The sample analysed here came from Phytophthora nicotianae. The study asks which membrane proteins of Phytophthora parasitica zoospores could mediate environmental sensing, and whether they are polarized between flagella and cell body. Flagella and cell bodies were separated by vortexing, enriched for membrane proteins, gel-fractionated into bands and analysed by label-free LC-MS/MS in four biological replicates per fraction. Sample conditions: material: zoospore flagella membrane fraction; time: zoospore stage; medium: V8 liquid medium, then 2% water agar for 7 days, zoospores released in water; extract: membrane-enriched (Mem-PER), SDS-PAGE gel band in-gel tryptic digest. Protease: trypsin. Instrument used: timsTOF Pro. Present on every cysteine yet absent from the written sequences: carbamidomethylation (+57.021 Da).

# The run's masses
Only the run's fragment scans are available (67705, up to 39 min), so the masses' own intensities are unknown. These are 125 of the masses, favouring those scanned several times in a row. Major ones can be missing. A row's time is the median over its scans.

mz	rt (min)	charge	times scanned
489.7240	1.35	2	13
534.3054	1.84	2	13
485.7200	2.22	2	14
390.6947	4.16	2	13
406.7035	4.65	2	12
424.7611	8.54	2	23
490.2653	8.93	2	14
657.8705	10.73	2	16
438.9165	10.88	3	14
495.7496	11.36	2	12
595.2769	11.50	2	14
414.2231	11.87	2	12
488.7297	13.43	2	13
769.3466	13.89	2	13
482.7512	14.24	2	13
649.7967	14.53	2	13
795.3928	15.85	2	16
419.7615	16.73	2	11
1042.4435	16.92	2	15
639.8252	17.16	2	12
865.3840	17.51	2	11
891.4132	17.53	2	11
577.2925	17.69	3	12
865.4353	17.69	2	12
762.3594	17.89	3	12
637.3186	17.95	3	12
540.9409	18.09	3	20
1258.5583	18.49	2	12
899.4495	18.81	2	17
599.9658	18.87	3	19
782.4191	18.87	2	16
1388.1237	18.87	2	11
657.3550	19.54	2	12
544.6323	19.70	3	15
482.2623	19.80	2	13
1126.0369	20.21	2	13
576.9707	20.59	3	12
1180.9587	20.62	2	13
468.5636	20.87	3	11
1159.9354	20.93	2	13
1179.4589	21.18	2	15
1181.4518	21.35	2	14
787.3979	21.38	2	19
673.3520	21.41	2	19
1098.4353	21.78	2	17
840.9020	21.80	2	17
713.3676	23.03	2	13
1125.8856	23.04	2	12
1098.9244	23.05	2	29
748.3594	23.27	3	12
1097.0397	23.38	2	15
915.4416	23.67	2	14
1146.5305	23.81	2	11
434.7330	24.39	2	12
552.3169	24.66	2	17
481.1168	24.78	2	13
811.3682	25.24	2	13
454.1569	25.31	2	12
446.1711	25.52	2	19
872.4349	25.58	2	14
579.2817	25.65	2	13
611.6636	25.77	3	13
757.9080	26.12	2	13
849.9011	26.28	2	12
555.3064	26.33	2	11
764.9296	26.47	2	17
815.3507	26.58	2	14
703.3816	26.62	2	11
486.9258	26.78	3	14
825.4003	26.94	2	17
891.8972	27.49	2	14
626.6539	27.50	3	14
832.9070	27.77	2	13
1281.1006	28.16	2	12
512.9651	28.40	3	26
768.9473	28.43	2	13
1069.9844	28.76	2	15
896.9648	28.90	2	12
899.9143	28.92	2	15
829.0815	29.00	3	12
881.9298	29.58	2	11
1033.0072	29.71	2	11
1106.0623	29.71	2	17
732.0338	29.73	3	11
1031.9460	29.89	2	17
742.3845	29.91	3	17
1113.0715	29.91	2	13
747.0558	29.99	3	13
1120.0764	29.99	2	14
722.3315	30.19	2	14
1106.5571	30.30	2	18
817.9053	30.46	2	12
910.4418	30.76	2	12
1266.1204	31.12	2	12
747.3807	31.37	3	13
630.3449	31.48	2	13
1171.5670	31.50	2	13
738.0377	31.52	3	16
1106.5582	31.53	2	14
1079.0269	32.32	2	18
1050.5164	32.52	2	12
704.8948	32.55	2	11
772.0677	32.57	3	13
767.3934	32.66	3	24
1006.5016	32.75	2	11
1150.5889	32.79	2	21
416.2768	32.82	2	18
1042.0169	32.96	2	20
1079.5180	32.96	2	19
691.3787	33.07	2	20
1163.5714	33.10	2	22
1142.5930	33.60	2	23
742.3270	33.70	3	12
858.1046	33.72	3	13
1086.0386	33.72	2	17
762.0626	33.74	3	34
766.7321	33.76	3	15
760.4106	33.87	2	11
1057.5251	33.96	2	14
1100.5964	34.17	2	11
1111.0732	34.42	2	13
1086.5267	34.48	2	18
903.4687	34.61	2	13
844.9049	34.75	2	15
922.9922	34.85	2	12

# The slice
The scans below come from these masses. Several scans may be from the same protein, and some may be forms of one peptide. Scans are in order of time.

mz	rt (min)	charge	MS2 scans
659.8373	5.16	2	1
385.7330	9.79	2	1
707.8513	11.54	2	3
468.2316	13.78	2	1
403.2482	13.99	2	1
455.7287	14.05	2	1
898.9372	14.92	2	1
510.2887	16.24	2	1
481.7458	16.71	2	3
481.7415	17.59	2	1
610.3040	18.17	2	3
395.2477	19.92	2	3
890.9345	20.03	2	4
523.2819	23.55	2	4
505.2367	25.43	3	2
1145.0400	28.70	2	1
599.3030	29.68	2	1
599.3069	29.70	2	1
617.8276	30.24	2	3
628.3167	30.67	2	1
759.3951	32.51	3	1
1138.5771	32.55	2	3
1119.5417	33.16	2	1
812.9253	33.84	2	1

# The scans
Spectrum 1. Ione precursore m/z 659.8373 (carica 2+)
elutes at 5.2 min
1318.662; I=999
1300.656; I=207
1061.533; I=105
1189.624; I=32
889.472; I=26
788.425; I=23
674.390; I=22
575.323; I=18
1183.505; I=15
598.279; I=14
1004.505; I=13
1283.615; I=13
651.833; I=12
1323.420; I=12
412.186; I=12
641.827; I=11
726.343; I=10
Assigned peaks: 575.323 [y(5)], 674.390 [y(6)], 788.425 [y(7)], 889.472 [y(8)], 1004.505 [y(9)], 1061.533 [y(10)], 1189.624 [y(11)], 412.186 [b(4)-H2O], 726.343 [b(7)-H2O], 1318.662 [parent]
Proposed peptide: EKGDTNVESAIR
Confidence: near certain, 99%
Source protein: Uncharacterized protein (AM588_10004895, A0A0W8DCX8)

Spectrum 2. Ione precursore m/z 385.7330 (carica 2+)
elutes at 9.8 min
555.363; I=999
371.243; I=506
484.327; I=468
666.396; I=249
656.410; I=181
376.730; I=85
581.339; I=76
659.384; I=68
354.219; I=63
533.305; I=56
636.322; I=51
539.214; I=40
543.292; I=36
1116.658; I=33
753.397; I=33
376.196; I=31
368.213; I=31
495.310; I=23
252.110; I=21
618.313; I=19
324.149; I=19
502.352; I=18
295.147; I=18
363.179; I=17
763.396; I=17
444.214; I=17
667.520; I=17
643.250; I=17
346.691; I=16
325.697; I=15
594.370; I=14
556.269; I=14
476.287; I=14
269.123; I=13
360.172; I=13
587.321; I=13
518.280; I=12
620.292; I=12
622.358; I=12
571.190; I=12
Assigned peaks: 371.243 [y(3)], 484.327 [y(4)], 555.363 [y(5)], 656.410 [y(6)], 354.219 [y(3)-NH3], 269.123 [b(3)-H2O], 376.730 [parent-H2O++]
Proposed peptide: NTAIPVR
Confidence: near certain, 98%
Source protein: Uncharacterized protein (AM588_10004895, A0A0W8DCX8)

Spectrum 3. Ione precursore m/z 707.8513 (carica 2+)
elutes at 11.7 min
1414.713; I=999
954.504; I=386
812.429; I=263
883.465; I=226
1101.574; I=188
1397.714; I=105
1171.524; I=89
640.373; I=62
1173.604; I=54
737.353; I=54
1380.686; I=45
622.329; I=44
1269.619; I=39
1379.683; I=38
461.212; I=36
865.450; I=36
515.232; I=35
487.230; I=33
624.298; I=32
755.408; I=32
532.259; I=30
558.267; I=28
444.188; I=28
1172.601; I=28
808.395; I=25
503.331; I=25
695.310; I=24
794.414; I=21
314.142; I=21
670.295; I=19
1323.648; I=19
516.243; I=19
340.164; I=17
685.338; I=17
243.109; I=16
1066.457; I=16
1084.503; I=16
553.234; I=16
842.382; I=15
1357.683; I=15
Assigned peaks: 640.373 [y(6)], 755.408 [y(7)], 812.429 [y(8)], 883.465 [y(9)], 954.504 [y(10)], 1101.574 [y(11)], 1172.601 [y(12)], 622.329 [y(13)++], 1357.683 [y(14)], 243.109 [b(3)], 314.142 [b(4)], 461.212 [b(5)], 532.259 [b(6)], 794.414 [y(8)-H2O], 865.450 [y(9)-H2O], 444.188 [b(5)-NH3], 515.232 [b(6)-NH3], 1066.457 [b(12)-H2O], 1414.713 [parent]
Proposed peptide: GNAAFAAGDHATAIK
Confidence: very likely, 90%
Source protein: Uncharacterized protein (AM588_10004895, A0A0W8DCX8)

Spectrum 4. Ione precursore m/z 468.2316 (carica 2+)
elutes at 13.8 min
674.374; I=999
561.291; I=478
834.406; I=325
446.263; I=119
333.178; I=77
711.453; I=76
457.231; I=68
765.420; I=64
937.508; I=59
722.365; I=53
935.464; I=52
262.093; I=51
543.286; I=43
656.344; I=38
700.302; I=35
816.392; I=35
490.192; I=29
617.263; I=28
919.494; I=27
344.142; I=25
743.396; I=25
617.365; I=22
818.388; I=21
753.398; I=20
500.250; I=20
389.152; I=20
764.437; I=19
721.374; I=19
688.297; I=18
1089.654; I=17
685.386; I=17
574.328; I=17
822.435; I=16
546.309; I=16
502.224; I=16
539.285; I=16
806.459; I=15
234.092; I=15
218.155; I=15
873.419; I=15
Assigned peaks: 333.178 [y(3)], 446.263 [y(4)], 561.291 [y(5)], 674.374 [y(6)], 834.406 [y(7)], 816.392 [y(7)-H2O], 700.302 [b(6)-H2O], 234.092 [a(2)], 389.152 [int CID], 457.231 [int IDLD]
Proposed peptide: TCIDLDAK
Confidence: near certain, 99%
Source protein: Uncharacterized protein (AM588_10004895, A0A0W8DCX8)

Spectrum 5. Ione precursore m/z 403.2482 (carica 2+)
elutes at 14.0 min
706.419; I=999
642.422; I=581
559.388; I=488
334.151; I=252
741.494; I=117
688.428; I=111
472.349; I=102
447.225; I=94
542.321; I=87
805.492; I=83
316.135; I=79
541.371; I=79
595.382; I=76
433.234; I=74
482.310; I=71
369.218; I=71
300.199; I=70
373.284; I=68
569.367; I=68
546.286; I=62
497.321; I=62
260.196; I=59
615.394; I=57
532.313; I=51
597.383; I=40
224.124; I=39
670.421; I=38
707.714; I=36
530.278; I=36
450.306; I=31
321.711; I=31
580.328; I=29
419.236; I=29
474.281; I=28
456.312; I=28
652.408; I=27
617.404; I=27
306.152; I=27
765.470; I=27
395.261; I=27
Assigned peaks: 260.196 [y(2)], 373.284 [y(3)], 472.349 [y(4)], 559.388 [y(5)], 706.419 [y(6)], 546.286 [b(5)], 541.371 [y(5)-H2O], 642.422 [y(6)-CH4SO], 316.135 [b(3)-H2O], 595.382 [b(6)-CH4SO], 306.152 [a(3)], 447.225 [int M(ox)SVL]
Proposed peptide: VM(ox)SVLIK
Confidence: near certain, 99%
Source protein: Uncharacterized protein (AM588_10004895, A0A0W8DCX8)

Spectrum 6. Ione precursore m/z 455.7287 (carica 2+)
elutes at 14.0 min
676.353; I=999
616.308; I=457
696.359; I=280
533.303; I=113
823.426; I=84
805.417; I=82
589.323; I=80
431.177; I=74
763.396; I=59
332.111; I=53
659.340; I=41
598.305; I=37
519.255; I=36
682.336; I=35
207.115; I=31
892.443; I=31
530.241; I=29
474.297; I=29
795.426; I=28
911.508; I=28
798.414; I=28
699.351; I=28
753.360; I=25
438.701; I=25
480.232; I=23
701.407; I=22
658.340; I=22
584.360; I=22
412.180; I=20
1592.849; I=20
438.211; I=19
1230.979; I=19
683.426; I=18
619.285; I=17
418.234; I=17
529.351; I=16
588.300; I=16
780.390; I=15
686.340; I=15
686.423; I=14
Assigned peaks: 474.297 [y(4)], 589.323 [y(5)], 676.353 [y(6)], 823.426 [y(7)], 658.340 [y(6)-H2O], 805.417 [y(7)-H2O], 207.115 [a(2)], 332.111 [int SDE], 431.177 [int SDEV]
Proposed peptide: SFSDEVVK
Confidence: near certain, 99%
Source protein: Uncharacterized protein (AM588_10004895, A0A0W8DCX8)

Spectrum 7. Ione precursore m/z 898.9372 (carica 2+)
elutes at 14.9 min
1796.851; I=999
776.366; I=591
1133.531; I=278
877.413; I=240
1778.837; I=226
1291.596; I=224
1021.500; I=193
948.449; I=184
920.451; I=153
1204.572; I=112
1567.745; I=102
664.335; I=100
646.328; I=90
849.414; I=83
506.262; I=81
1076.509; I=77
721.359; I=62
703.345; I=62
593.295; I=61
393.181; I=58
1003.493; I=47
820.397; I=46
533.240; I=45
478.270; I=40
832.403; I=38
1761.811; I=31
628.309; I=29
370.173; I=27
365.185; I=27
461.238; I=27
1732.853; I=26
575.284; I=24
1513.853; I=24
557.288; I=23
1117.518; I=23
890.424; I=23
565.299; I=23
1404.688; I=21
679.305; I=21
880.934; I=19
Assigned peaks: 461.238 [y(4)], 679.305 [y(6)], 776.366 [y(7)], 877.413 [y(8)], 948.449 [y(9)], 1076.509 [y(10)], 1133.531 [y(11)], 1204.572 [y(12)], 1291.596 [y(13)], 1404.688 [y(14)], 1567.745 [y(15)], 393.181 [b(4)], 506.262 [b(5)], 593.295 [b(6)], 664.335 [b(7)], 721.359 [b(8)], 849.414 [b(9)], 920.451 [b(10)], 1021.500 [b(11)], 575.284 [b(6)-H2O], 646.328 [b(7)-H2O], 703.345 [b(8)-H2O], 1003.493 [b(11)-H2O], 365.185 [a(4)], 478.270 [a(5)], 565.299 [a(6)], 890.424 [parent-NH3++], 1796.851 [parent]
Proposed peptide: SAAYLSAGQATPAM(ox)QDAK
Confidence: near certain, 99%
Source protein: Uncharacterized protein (AM588_10004895, A0A0W8DCX8)

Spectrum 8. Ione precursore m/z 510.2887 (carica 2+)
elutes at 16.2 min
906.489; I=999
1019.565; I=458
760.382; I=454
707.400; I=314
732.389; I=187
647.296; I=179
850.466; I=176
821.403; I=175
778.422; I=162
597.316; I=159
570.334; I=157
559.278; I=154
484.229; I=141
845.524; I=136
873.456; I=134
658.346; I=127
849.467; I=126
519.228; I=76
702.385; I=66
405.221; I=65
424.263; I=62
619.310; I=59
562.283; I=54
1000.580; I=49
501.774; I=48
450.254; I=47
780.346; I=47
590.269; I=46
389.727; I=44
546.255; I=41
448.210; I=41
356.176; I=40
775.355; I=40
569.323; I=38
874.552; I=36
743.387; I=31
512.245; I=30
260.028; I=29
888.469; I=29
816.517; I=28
Assigned peaks: 570.334 [y(4)], 707.400 [y(5)], 778.422 [y(6)], 849.467 [y(7)], 906.489 [y(8)], 450.254 [b(5)], 597.316 [b(6)], 760.382 [b(7)], 873.456 [b(8)], 569.323 [a(6)], 732.389 [a(7)], 501.774 [parent-NH3++], 356.176 [int AHF]
Proposed peptide: LGAAHFYIK
Confidence: near certain, 99%
Source protein: Uncharacterized protein (AM588_10004895, A0A0W8DCX8)

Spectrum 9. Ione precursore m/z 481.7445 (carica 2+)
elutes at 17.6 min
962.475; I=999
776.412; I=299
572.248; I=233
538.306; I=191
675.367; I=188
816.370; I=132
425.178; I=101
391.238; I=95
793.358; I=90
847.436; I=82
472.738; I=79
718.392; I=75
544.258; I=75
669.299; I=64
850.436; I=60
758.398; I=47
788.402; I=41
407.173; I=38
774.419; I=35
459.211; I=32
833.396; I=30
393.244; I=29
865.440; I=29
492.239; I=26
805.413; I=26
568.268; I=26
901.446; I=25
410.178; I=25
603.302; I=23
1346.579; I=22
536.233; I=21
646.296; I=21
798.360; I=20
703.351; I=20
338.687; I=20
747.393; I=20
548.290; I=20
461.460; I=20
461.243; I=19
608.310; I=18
Assigned peaks: 391.238 [y(3)], 538.306 [y(4)], 675.367 [y(5)], 776.412 [y(6)], 847.436 [y(7)], 425.178 [b(4)], 572.248 [b(5)], 669.299 [b(6)], 816.370 [b(7)], 758.398 [y(6)-H2O], 407.173 [b(4)-H2O], 798.360 [b(7)-H2O], 472.738 [parent-H2O++], 962.475 [parent]
Proposed peptide: DATHFPFK
Confidence: near certain, 99%
Source protein: Uncharacterized protein (AM588_10004895, A0A0W8DCX8)

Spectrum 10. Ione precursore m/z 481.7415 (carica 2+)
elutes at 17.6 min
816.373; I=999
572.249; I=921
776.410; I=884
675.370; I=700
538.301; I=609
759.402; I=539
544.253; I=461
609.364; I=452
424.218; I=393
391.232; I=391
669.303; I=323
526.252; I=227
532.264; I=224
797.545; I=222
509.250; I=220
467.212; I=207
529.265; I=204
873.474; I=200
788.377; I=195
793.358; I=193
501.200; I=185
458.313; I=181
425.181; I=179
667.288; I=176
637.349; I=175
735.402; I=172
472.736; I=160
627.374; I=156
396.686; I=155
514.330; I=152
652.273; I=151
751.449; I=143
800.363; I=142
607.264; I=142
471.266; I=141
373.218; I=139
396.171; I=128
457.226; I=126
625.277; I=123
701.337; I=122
The same precursor as scan 9 and at about the same time. Shared peaks include scan 9's b(4), b(5), b(6), b(7), y(3), y(4), y(5) and y(6).
Assigned peaks: 391.232 [y(3)], 538.301 [y(4)], 675.370 [y(5)], 776.410 [y(6)], 425.181 [b(4)], 572.249 [b(5)], 669.303 [b(6)], 816.373 [b(7)], 544.253 [a(5)], 788.377 [a(7)], 472.736 [parent-H2O++]
Proposed peptide: DATHFPFK
Confidence: near certain, 99%
Source protein: Uncharacterized protein (AM588_10004895, A0A0W8DCX8)

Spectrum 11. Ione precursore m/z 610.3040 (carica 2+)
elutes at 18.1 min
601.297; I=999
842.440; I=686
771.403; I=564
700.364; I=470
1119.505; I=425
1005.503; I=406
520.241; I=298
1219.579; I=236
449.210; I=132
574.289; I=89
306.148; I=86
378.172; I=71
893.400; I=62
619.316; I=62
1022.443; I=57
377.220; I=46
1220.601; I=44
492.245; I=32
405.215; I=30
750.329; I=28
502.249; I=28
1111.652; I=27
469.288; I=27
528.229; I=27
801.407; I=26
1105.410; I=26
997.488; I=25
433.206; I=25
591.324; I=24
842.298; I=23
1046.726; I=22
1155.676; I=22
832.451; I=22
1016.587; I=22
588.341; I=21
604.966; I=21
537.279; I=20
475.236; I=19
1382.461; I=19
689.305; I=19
Assigned peaks: 433.206 [y(3)], 601.297 [y(5)], 700.364 [y(6)], 771.403 [y(7)], 842.440 [y(8)], 1005.503 [y(9)], 378.172 [b(3)], 449.210 [b(4)], 520.241 [b(5)], 619.316 [b(6)], 492.245 [a(5)], 306.148 [int YAA], 405.215 [int VYAA]
Proposed peptide: DVYAAVPAEER
Confidence: near certain, 99%
Source protein: Uncharacterized protein (AM588_10004895, A0A0W8DCX8)

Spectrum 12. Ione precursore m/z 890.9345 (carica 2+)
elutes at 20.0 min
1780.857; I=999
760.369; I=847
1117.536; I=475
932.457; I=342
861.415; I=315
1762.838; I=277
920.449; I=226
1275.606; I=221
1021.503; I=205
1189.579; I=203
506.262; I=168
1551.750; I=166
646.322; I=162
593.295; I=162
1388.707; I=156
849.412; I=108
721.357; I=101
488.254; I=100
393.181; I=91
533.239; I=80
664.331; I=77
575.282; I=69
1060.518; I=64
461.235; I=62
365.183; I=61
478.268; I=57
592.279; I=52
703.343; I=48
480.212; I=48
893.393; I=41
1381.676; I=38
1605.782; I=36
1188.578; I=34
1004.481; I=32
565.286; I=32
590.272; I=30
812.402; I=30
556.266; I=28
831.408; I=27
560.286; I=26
Compared with scan 7, this peptide measures about 16.01 Da lighter. Recurring here: scan 7's b(5), b(6), b(7), b(8), b(9), b(10), b(11) and y(4). Moved by the same mass: scan 7's y(7) to 760.369, y(8) to 861.415, y(9) to 932.457, y(10) to 1060.518, y(11) to 1117.536.
Assigned peaks: 461.235 [y(4)], 592.279 [y(5)], 760.369 [y(7)], 861.415 [y(8)], 932.457 [y(9)], 1060.518 [y(10)], 1117.536 [y(11)], 1188.578 [y(12)], 1275.606 [y(13)], 1388.707 [y(14)], 1551.750 [y(15)], 393.181 [b(4)], 506.262 [b(5)], 593.295 [b(6)], 664.331 [b(7)], 721.357 [b(8)], 849.412 [b(9)], 920.449 [b(10)], 1021.503 [b(11)], 1189.579 [b(13)], 1605.782 [y(16)-NH3], 488.254 [b(5)-H2O], 575.282 [b(6)-H2O], 646.322 [b(7)-H2O], 703.343 [b(8)-H2O], 831.408 [b(9)-H2O], 1004.481 [b(11)-NH3], 365.183 [a(4)], 478.268 [a(5)], 1780.857 [parent]
Proposed peptide: SAAYLSAGQATPAMQDAK
Confidence: near certain, 99%
Source protein: Uncharacterized protein (AM588_10004895, A0A0W8DCX8)

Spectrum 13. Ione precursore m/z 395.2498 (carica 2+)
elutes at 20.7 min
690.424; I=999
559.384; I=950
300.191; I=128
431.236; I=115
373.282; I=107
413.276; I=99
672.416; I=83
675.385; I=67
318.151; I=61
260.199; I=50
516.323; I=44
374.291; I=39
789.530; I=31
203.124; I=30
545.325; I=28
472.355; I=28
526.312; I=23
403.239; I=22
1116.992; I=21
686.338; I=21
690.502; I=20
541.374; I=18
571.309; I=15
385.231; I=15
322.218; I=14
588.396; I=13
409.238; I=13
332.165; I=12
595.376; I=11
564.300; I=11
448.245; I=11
Against scan 5, the neutral mass is about 16.00 Da lighter. Shared peaks include scan 5's y(2), y(3), y(4) and y(5). Shifted by that mass: scan 5's y(6) to 690.424.
Assigned peaks: 260.199 [y(2)], 373.282 [y(3)], 472.355 [y(4)], 559.384 [y(5)], 690.424 [y(6)], 318.151 [b(3)], 541.374 [y(5)-H2O], 672.416 [y(6)-H2O], 203.124 [a(2)], 300.191 [int SVL], 413.276 [int SVLI], 431.236 [int MSVL]
Proposed peptide: VMSVLIK
Confidence: near certain, 99%
Source protein: Uncharacterized protein (AM588_10004895, A0A0W8DCX8)

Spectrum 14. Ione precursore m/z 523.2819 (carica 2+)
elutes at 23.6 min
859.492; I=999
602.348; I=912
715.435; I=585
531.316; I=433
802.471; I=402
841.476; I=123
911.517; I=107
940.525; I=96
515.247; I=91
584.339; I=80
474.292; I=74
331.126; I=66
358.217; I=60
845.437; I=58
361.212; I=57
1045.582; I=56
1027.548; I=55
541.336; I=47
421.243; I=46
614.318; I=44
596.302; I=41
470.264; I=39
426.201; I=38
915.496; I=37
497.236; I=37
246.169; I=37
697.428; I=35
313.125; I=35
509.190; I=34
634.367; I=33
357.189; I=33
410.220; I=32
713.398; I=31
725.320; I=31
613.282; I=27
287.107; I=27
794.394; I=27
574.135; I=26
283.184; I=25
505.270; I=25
Assigned peaks: 361.212 [y(3)], 474.292 [y(4)], 531.316 [y(5)], 602.348 [y(6)], 715.435 [y(7)], 358.217 [y(7)++], 802.471 [y(8)], 859.492 [y(9)], 331.126 [b(4)], 515.247 [b(6)], 584.339 [y(6)-H2O], 697.428 [y(7)-H2O], 841.476 [y(9)-H2O], 421.243 [y(9)-H2O++], 426.201 [b(5)-H2O], 497.236 [b(6)-H2O]
Proposed peptide: DAGSIAGLDVK
Confidence: near certain, 99%
Source protein: Uncharacterized protein (AM588_10004895, A0A0W8DCX8)

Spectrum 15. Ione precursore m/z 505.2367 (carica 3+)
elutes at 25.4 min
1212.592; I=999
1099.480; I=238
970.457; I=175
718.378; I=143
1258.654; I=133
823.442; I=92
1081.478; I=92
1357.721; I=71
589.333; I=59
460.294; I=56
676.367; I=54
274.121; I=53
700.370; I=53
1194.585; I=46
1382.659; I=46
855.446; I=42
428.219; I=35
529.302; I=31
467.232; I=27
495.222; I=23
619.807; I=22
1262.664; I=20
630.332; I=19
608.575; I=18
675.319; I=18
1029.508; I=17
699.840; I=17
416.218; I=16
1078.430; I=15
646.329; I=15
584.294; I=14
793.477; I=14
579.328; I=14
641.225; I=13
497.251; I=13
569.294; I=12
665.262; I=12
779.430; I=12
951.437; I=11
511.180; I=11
Assigned peaks: 460.294 [y(4)], 589.333 [y(5)], 718.378 [y(6)], 855.446 [y(7)], 428.219 [y(7)++], 970.457 [y(8)], 1099.480 [y(9)], 1212.592 [y(10)], 699.840 [y(11)++], 700.370 [y(6)-H2O], 1081.478 [y(9)-H2O], 1194.585 [y(10)-H2O], 274.121 [a(2)], 495.222 [int LEDH], 511.180 [int EDHE]
Proposed peptide: DWLEDHEEATLR
Confidence: near certain, 99%
Source protein: Uncharacterized protein (AM588_10004895, A0A0W8DCX8)

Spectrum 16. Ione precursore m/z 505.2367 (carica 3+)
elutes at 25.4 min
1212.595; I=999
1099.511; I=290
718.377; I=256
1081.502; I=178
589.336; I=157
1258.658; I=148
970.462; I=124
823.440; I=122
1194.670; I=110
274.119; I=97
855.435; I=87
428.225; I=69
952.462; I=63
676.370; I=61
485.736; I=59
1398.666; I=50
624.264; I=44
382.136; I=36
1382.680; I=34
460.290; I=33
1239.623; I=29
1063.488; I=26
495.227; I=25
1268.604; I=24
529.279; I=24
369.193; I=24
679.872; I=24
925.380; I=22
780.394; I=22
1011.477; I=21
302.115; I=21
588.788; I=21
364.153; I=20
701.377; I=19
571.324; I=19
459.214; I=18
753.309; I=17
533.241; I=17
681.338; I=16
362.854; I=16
Same precursor as scan 15 and at about the same time. Recurring here: scan 15's y(4), y(5), y(6), y(7), y(7)++, y(8) and y(10).
Assigned peaks: 460.290 [y(4)], 589.336 [y(5)], 718.377 [y(6)], 855.435 [y(7)], 428.225 [y(7)++], 970.462 [y(8)], 485.736 [y(8)++], 1099.511 [y(9)], 1212.595 [y(10)], 1398.666 [y(11)], 302.115 [b(2)], 925.380 [b(7)], 571.324 [y(5)-H2O], 952.462 [y(8)-H2O], 1081.502 [y(9)-H2O], 274.119 [a(2)], 382.136 [int EDH]
Proposed peptide: DWLEDHEEATLR
Confidence: near certain, 99%
Source protein: Uncharacterized protein (AM588_10004895, A0A0W8DCX8)

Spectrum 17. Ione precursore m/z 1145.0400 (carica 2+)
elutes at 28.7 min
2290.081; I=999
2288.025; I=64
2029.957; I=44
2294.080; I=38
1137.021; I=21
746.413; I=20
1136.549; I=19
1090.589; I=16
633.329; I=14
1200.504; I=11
Assigned peaks: nothing assigned
Proposed peptide: unassigned

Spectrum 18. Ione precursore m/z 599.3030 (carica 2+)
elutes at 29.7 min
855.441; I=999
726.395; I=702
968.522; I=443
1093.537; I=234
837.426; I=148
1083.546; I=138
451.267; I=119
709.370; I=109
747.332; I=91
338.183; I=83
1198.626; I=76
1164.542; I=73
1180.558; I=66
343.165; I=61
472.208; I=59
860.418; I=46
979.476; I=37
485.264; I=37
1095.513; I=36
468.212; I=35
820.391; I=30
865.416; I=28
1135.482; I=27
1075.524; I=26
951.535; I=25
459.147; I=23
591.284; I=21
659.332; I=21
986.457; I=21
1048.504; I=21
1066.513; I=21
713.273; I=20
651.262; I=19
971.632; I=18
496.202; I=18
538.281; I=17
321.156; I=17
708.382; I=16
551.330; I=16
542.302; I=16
Assigned peaks: 338.183 [y(2)], 451.267 [y(3)], 726.395 [y(5)], 855.441 [y(6)], 968.522 [y(7)], 1083.546 [y(8)], 343.165 [b(3)], 472.208 [b(4)], 747.332 [b(6)], 860.418 [b(7)], 321.156 [y(2)-NH3], 709.370 [y(5)-NH3], 837.426 [y(6)-H2O], 1066.513 [y(8)-NH3]
Proposed peptide: NDLEQFIYR
Confidence: near certain, 99%
Source protein: Uncharacterized protein (AM588_10004895, A0A0W8DCX8)

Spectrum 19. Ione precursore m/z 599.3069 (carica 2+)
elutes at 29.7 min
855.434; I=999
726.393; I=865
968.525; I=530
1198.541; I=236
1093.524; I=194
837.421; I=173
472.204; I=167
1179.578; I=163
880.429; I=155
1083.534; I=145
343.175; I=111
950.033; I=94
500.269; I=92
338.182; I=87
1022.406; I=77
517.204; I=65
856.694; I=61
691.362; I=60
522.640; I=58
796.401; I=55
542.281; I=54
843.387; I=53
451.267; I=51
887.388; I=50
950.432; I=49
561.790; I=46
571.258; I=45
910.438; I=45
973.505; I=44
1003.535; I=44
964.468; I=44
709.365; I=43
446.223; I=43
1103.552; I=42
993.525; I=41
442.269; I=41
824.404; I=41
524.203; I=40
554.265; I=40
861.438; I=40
Same precursor as scan 18 and at about the same time. Recurring here: scan 18's b(4), y(2), y(3), y(5), y(6), y(7) and y(8).
Assigned peaks: 338.182 [y(2)], 451.267 [y(3)], 726.393 [y(5)], 855.434 [y(6)], 968.525 [y(7)], 1083.534 [y(8)], 542.281 [y(8)++], 472.204 [b(4)], 709.365 [y(5)-NH3], 837.421 [y(6)-H2O], 843.387 [b(7)-NH3]
Proposed peptide: NDLEQFIYR
Confidence: very likely, 90%
Source protein: Uncharacterized protein (AM588_10004895, A0A0W8DCX8)

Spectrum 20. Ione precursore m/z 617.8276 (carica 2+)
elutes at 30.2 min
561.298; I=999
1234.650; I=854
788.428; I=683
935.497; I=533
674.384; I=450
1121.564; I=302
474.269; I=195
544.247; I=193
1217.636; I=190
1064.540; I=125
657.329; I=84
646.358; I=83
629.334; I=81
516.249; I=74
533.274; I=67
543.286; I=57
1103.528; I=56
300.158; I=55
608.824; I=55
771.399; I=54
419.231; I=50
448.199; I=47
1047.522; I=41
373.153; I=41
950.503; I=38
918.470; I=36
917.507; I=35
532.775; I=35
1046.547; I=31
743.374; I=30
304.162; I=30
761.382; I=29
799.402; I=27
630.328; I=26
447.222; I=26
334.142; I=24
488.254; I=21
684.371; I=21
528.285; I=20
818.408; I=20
Assigned peaks: 304.162 [y(2)], 474.269 [y(4)], 561.298 [y(5)], 674.384 [y(6)], 788.428 [y(7)], 935.497 [y(8)], 1064.540 [y(9)], 532.775 [y(9)++], 1121.564 [y(10)], 300.158 [b(3)], 447.222 [b(4)], 761.382 [b(7)], 818.408 [b(8)], 543.286 [y(5)-H2O], 771.399 [y(7)-NH3], 918.470 [y(8)-NH3], 1047.522 [y(9)-NH3], 544.247 [b(5)-NH3], 657.329 [b(6)-NH3], 743.374 [b(7)-H2O], 419.231 [a(4)], 608.824 [parent-H2O++], 1234.650 [parent], 334.142 [int GEF]
Proposed peptide: LGEFNISGLER
Confidence: near certain, 99%
Source protein: Uncharacterized protein (AM588_10004895, A0A0W8DCX8)

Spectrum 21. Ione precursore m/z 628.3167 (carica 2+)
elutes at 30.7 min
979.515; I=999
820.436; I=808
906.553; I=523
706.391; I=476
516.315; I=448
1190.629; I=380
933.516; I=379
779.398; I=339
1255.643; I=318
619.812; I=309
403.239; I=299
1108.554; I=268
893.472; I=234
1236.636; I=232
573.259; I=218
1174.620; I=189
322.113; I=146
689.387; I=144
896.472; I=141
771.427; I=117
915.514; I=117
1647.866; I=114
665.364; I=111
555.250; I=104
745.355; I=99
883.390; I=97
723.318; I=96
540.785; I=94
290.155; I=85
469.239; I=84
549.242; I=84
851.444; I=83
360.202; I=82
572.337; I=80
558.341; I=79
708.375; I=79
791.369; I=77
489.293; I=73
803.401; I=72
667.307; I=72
Assigned peaks: 779.398 [y(6)], 979.515 [y(8)], 1108.554 [y(9)], 573.259 [b(5)-H2O], 619.812 [parent-NH3++]
Proposed peptide: FESLNEELFK
Confidence: very likely, 90%
Source protein: Uncharacterized protein (AM588_10004895, A0A0W8DCX8)

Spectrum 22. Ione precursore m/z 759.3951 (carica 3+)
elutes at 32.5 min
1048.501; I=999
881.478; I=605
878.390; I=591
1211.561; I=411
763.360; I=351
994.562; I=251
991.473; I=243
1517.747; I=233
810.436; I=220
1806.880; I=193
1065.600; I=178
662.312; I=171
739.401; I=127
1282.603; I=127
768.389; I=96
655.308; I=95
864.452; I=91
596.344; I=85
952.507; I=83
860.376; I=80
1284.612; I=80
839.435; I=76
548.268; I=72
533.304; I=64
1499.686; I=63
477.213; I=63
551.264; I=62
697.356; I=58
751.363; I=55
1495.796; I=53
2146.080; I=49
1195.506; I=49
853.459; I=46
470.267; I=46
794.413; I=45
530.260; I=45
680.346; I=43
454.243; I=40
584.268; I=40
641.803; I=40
Assigned peaks: 548.268 [y(6)], 662.312 [y(7)], 763.360 [y(8)], 878.390 [y(9)], 991.473 [y(10)], 1048.501 [y(11)], 1211.561 [y(12)], 1282.603 [y(13)], 641.803 [y(13)++], 1806.880 [y(19)], 470.267 [b(4)], 739.401 [b(7)], 810.436 [b(8)], 881.478 [b(9)], 994.562 [b(10)], 1065.600 [b(11)], 530.260 [y(6)-H2O], 860.376 [y(9)-H2O], 864.452 [b(9)-NH3], 1495.796 [b(15)-H2O]
Proposed peptide: IINEPTAAALAYGLDTNAGTDGK
Confidence: very likely, 90%
Source protein: Uncharacterized protein (AM588_10004895, A0A0W8DCX8)

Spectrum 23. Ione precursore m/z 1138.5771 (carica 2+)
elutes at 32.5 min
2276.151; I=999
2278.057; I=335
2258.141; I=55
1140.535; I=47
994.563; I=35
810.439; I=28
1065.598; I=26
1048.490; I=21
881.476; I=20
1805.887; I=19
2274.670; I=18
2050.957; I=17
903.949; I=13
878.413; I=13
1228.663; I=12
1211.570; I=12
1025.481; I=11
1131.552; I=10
Same neutral mass as scan 22, in a different charge state and at about the same time. Shared peaks include that scan's b(8), b(9), b(10), b(11), y(11) and y(12).
Assigned peaks: 1048.490 [y(11)], 1211.570 [y(12)], 903.949 [y(19)++], 810.439 [b(8)], 881.476 [b(9)], 994.563 [b(10)], 1065.598 [b(11)], 1228.663 [b(12)], 2276.151 [parent]
Proposed peptide: IINEPTAAALAYGLDTNAGTDGK
Confidence: very likely, 90%
Source protein: Uncharacterized protein (AM588_10004895, A0A0W8DCX8)

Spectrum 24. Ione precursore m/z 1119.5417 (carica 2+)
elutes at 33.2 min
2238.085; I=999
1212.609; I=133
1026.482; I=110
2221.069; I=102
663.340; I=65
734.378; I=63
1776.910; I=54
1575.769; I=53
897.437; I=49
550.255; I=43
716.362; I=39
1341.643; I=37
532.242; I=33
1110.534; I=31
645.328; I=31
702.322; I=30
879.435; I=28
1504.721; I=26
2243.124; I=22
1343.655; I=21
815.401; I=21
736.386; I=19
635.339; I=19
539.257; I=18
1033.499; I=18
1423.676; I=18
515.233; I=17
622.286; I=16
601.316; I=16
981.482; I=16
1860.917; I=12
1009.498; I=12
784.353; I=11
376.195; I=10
Assigned peaks: 376.195 [y(3)], 539.257 [y(4)], 702.322 [y(5)], 815.401 [y(6)], 1212.609 [y(10)], 1341.643 [y(11)], 1504.721 [y(12)], 1575.769 [y(13)], 1860.917 [y(16)], 981.482 [y(17)++], 550.255 [b(5)], 663.340 [b(6)], 734.378 [b(7)], 897.437 [b(8)], 1026.482 [b(9)], 1423.676 [b(13)], 532.242 [b(5)-H2O], 645.328 [b(6)-H2O], 716.362 [b(7)-H2O], 879.435 [b(8)-H2O], 635.339 [a(6)], 1110.534 [parent-H2O++], 2238.085 [parent]
Proposed peptide: EFTTAIAYEPSNVIYYSNR
Confidence: near certain, 99%
Source protein: Uncharacterized protein (AM588_10004895, A0A0W8DCX8)

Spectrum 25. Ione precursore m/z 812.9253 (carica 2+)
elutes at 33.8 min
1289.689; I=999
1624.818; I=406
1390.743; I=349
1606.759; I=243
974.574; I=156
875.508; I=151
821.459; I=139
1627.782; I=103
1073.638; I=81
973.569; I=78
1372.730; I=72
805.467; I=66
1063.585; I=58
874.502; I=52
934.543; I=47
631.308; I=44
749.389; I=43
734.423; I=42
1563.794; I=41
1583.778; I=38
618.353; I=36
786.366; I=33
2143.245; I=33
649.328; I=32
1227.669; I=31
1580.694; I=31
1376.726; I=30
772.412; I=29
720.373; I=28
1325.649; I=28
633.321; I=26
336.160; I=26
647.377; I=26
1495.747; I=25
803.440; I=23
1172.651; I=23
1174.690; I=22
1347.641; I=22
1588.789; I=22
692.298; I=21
Assigned peaks: 734.423 [y(6)], 821.459 [y(7)], 934.543 [y(8)], 1063.585 [y(9)], 1289.689 [y(11)], 1390.743 [y(12)], 336.160 [b(3)], 803.440 [y(7)-H2O], 1372.730 [y(12)-H2O], 786.366 [b(7)-H2O]
Proposed peptide: SFTPEEISSM(ox)VLLR
Confidence: very likely, 90%
Source protein: Uncharacterized protein (AM588_10004895, A0A0W8DCX8)

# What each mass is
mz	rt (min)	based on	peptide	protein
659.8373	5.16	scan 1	EKGDTNVESAIR	Uncharacterized protein (A0A0W8DCX8)
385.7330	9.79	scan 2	NTAIPVR	Uncharacterized protein (A0A0W8DCX8)
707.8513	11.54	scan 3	GNAAFAAGDHATAIK	Uncharacterized protein (A0A0W8DCX8)
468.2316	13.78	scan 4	TCIDLDAK	Uncharacterized protein (A0A0W8DCX8)
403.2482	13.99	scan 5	VM(ox)SVLIK	Uncharacterized protein (A0A0W8DCX8)
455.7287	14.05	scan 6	SFSDEVVK	Uncharacterized protein (A0A0W8DCX8)
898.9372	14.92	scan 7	SAAYLSAGQATPAM(ox)QDAK	Uncharacterized protein (A0A0W8DCX8)
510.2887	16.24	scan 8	LGAAHFYIK	Uncharacterized protein (A0A0W8DCX8)
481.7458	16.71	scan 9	DATHFPFK	Uncharacterized protein (A0A0W8DCX8)
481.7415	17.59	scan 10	DATHFPFK	Uncharacterized protein (A0A0W8DCX8)
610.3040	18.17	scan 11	DVYAAVPAEER	Uncharacterized protein (A0A0W8DCX8)
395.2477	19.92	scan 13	VMSVLIK	Uncharacterized protein (A0A0W8DCX8)
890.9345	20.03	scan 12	SAAYLSAGQATPAMQDAK	Uncharacterized protein (A0A0W8DCX8)
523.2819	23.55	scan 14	DAGSIAGLDVK	Uncharacterized protein (A0A0W8DCX8)
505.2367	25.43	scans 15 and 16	DWLEDHEEATLR	Uncharacterized protein (A0A0W8DCX8)
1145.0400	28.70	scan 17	unlabelled	-
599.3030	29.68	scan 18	NDLEQFIYR	Uncharacterized protein (A0A0W8DCX8)
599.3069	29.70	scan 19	NDLEQFIYR	Uncharacterized protein (A0A0W8DCX8)
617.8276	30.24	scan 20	LGEFNISGLER	Uncharacterized protein (A0A0W8DCX8)
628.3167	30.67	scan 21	FESLNEELFK	Uncharacterized protein (A0A0W8DCX8)
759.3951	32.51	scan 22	IINEPTAAALAYGLDTNAGTDGK	Uncharacterized protein (A0A0W8DCX8)
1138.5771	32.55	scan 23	IINEPTAAALAYGLDTNAGTDGK	Uncharacterized protein (A0A0W8DCX8)
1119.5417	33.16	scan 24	EFTTAIAYEPSNVIYYSNR	Uncharacterized protein (A0A0W8DCX8)
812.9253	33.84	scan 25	SFTPEEISSM(ox)VLLR	Uncharacterized protein (A0A0W8DCX8)

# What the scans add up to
- Scans 1, 2, 3, 4, 5, 6, 7, 8, 9, 10, 11, 12, 13, 14, 15, 16, 18, 19, 20, 21, 22, 23, 24 and 25: 18 peptides of Uncharacterized protein (AM588_10004895, A0A0W8DCX8). These scans cover residues 13-23, 34-93, 101-109, 262-269, 271-278, 299-312, 346-356, 358-380, 492-501, 599-605, 607-613, 646-656, 730-738, 745-756 and 760-771 of its 786 residues.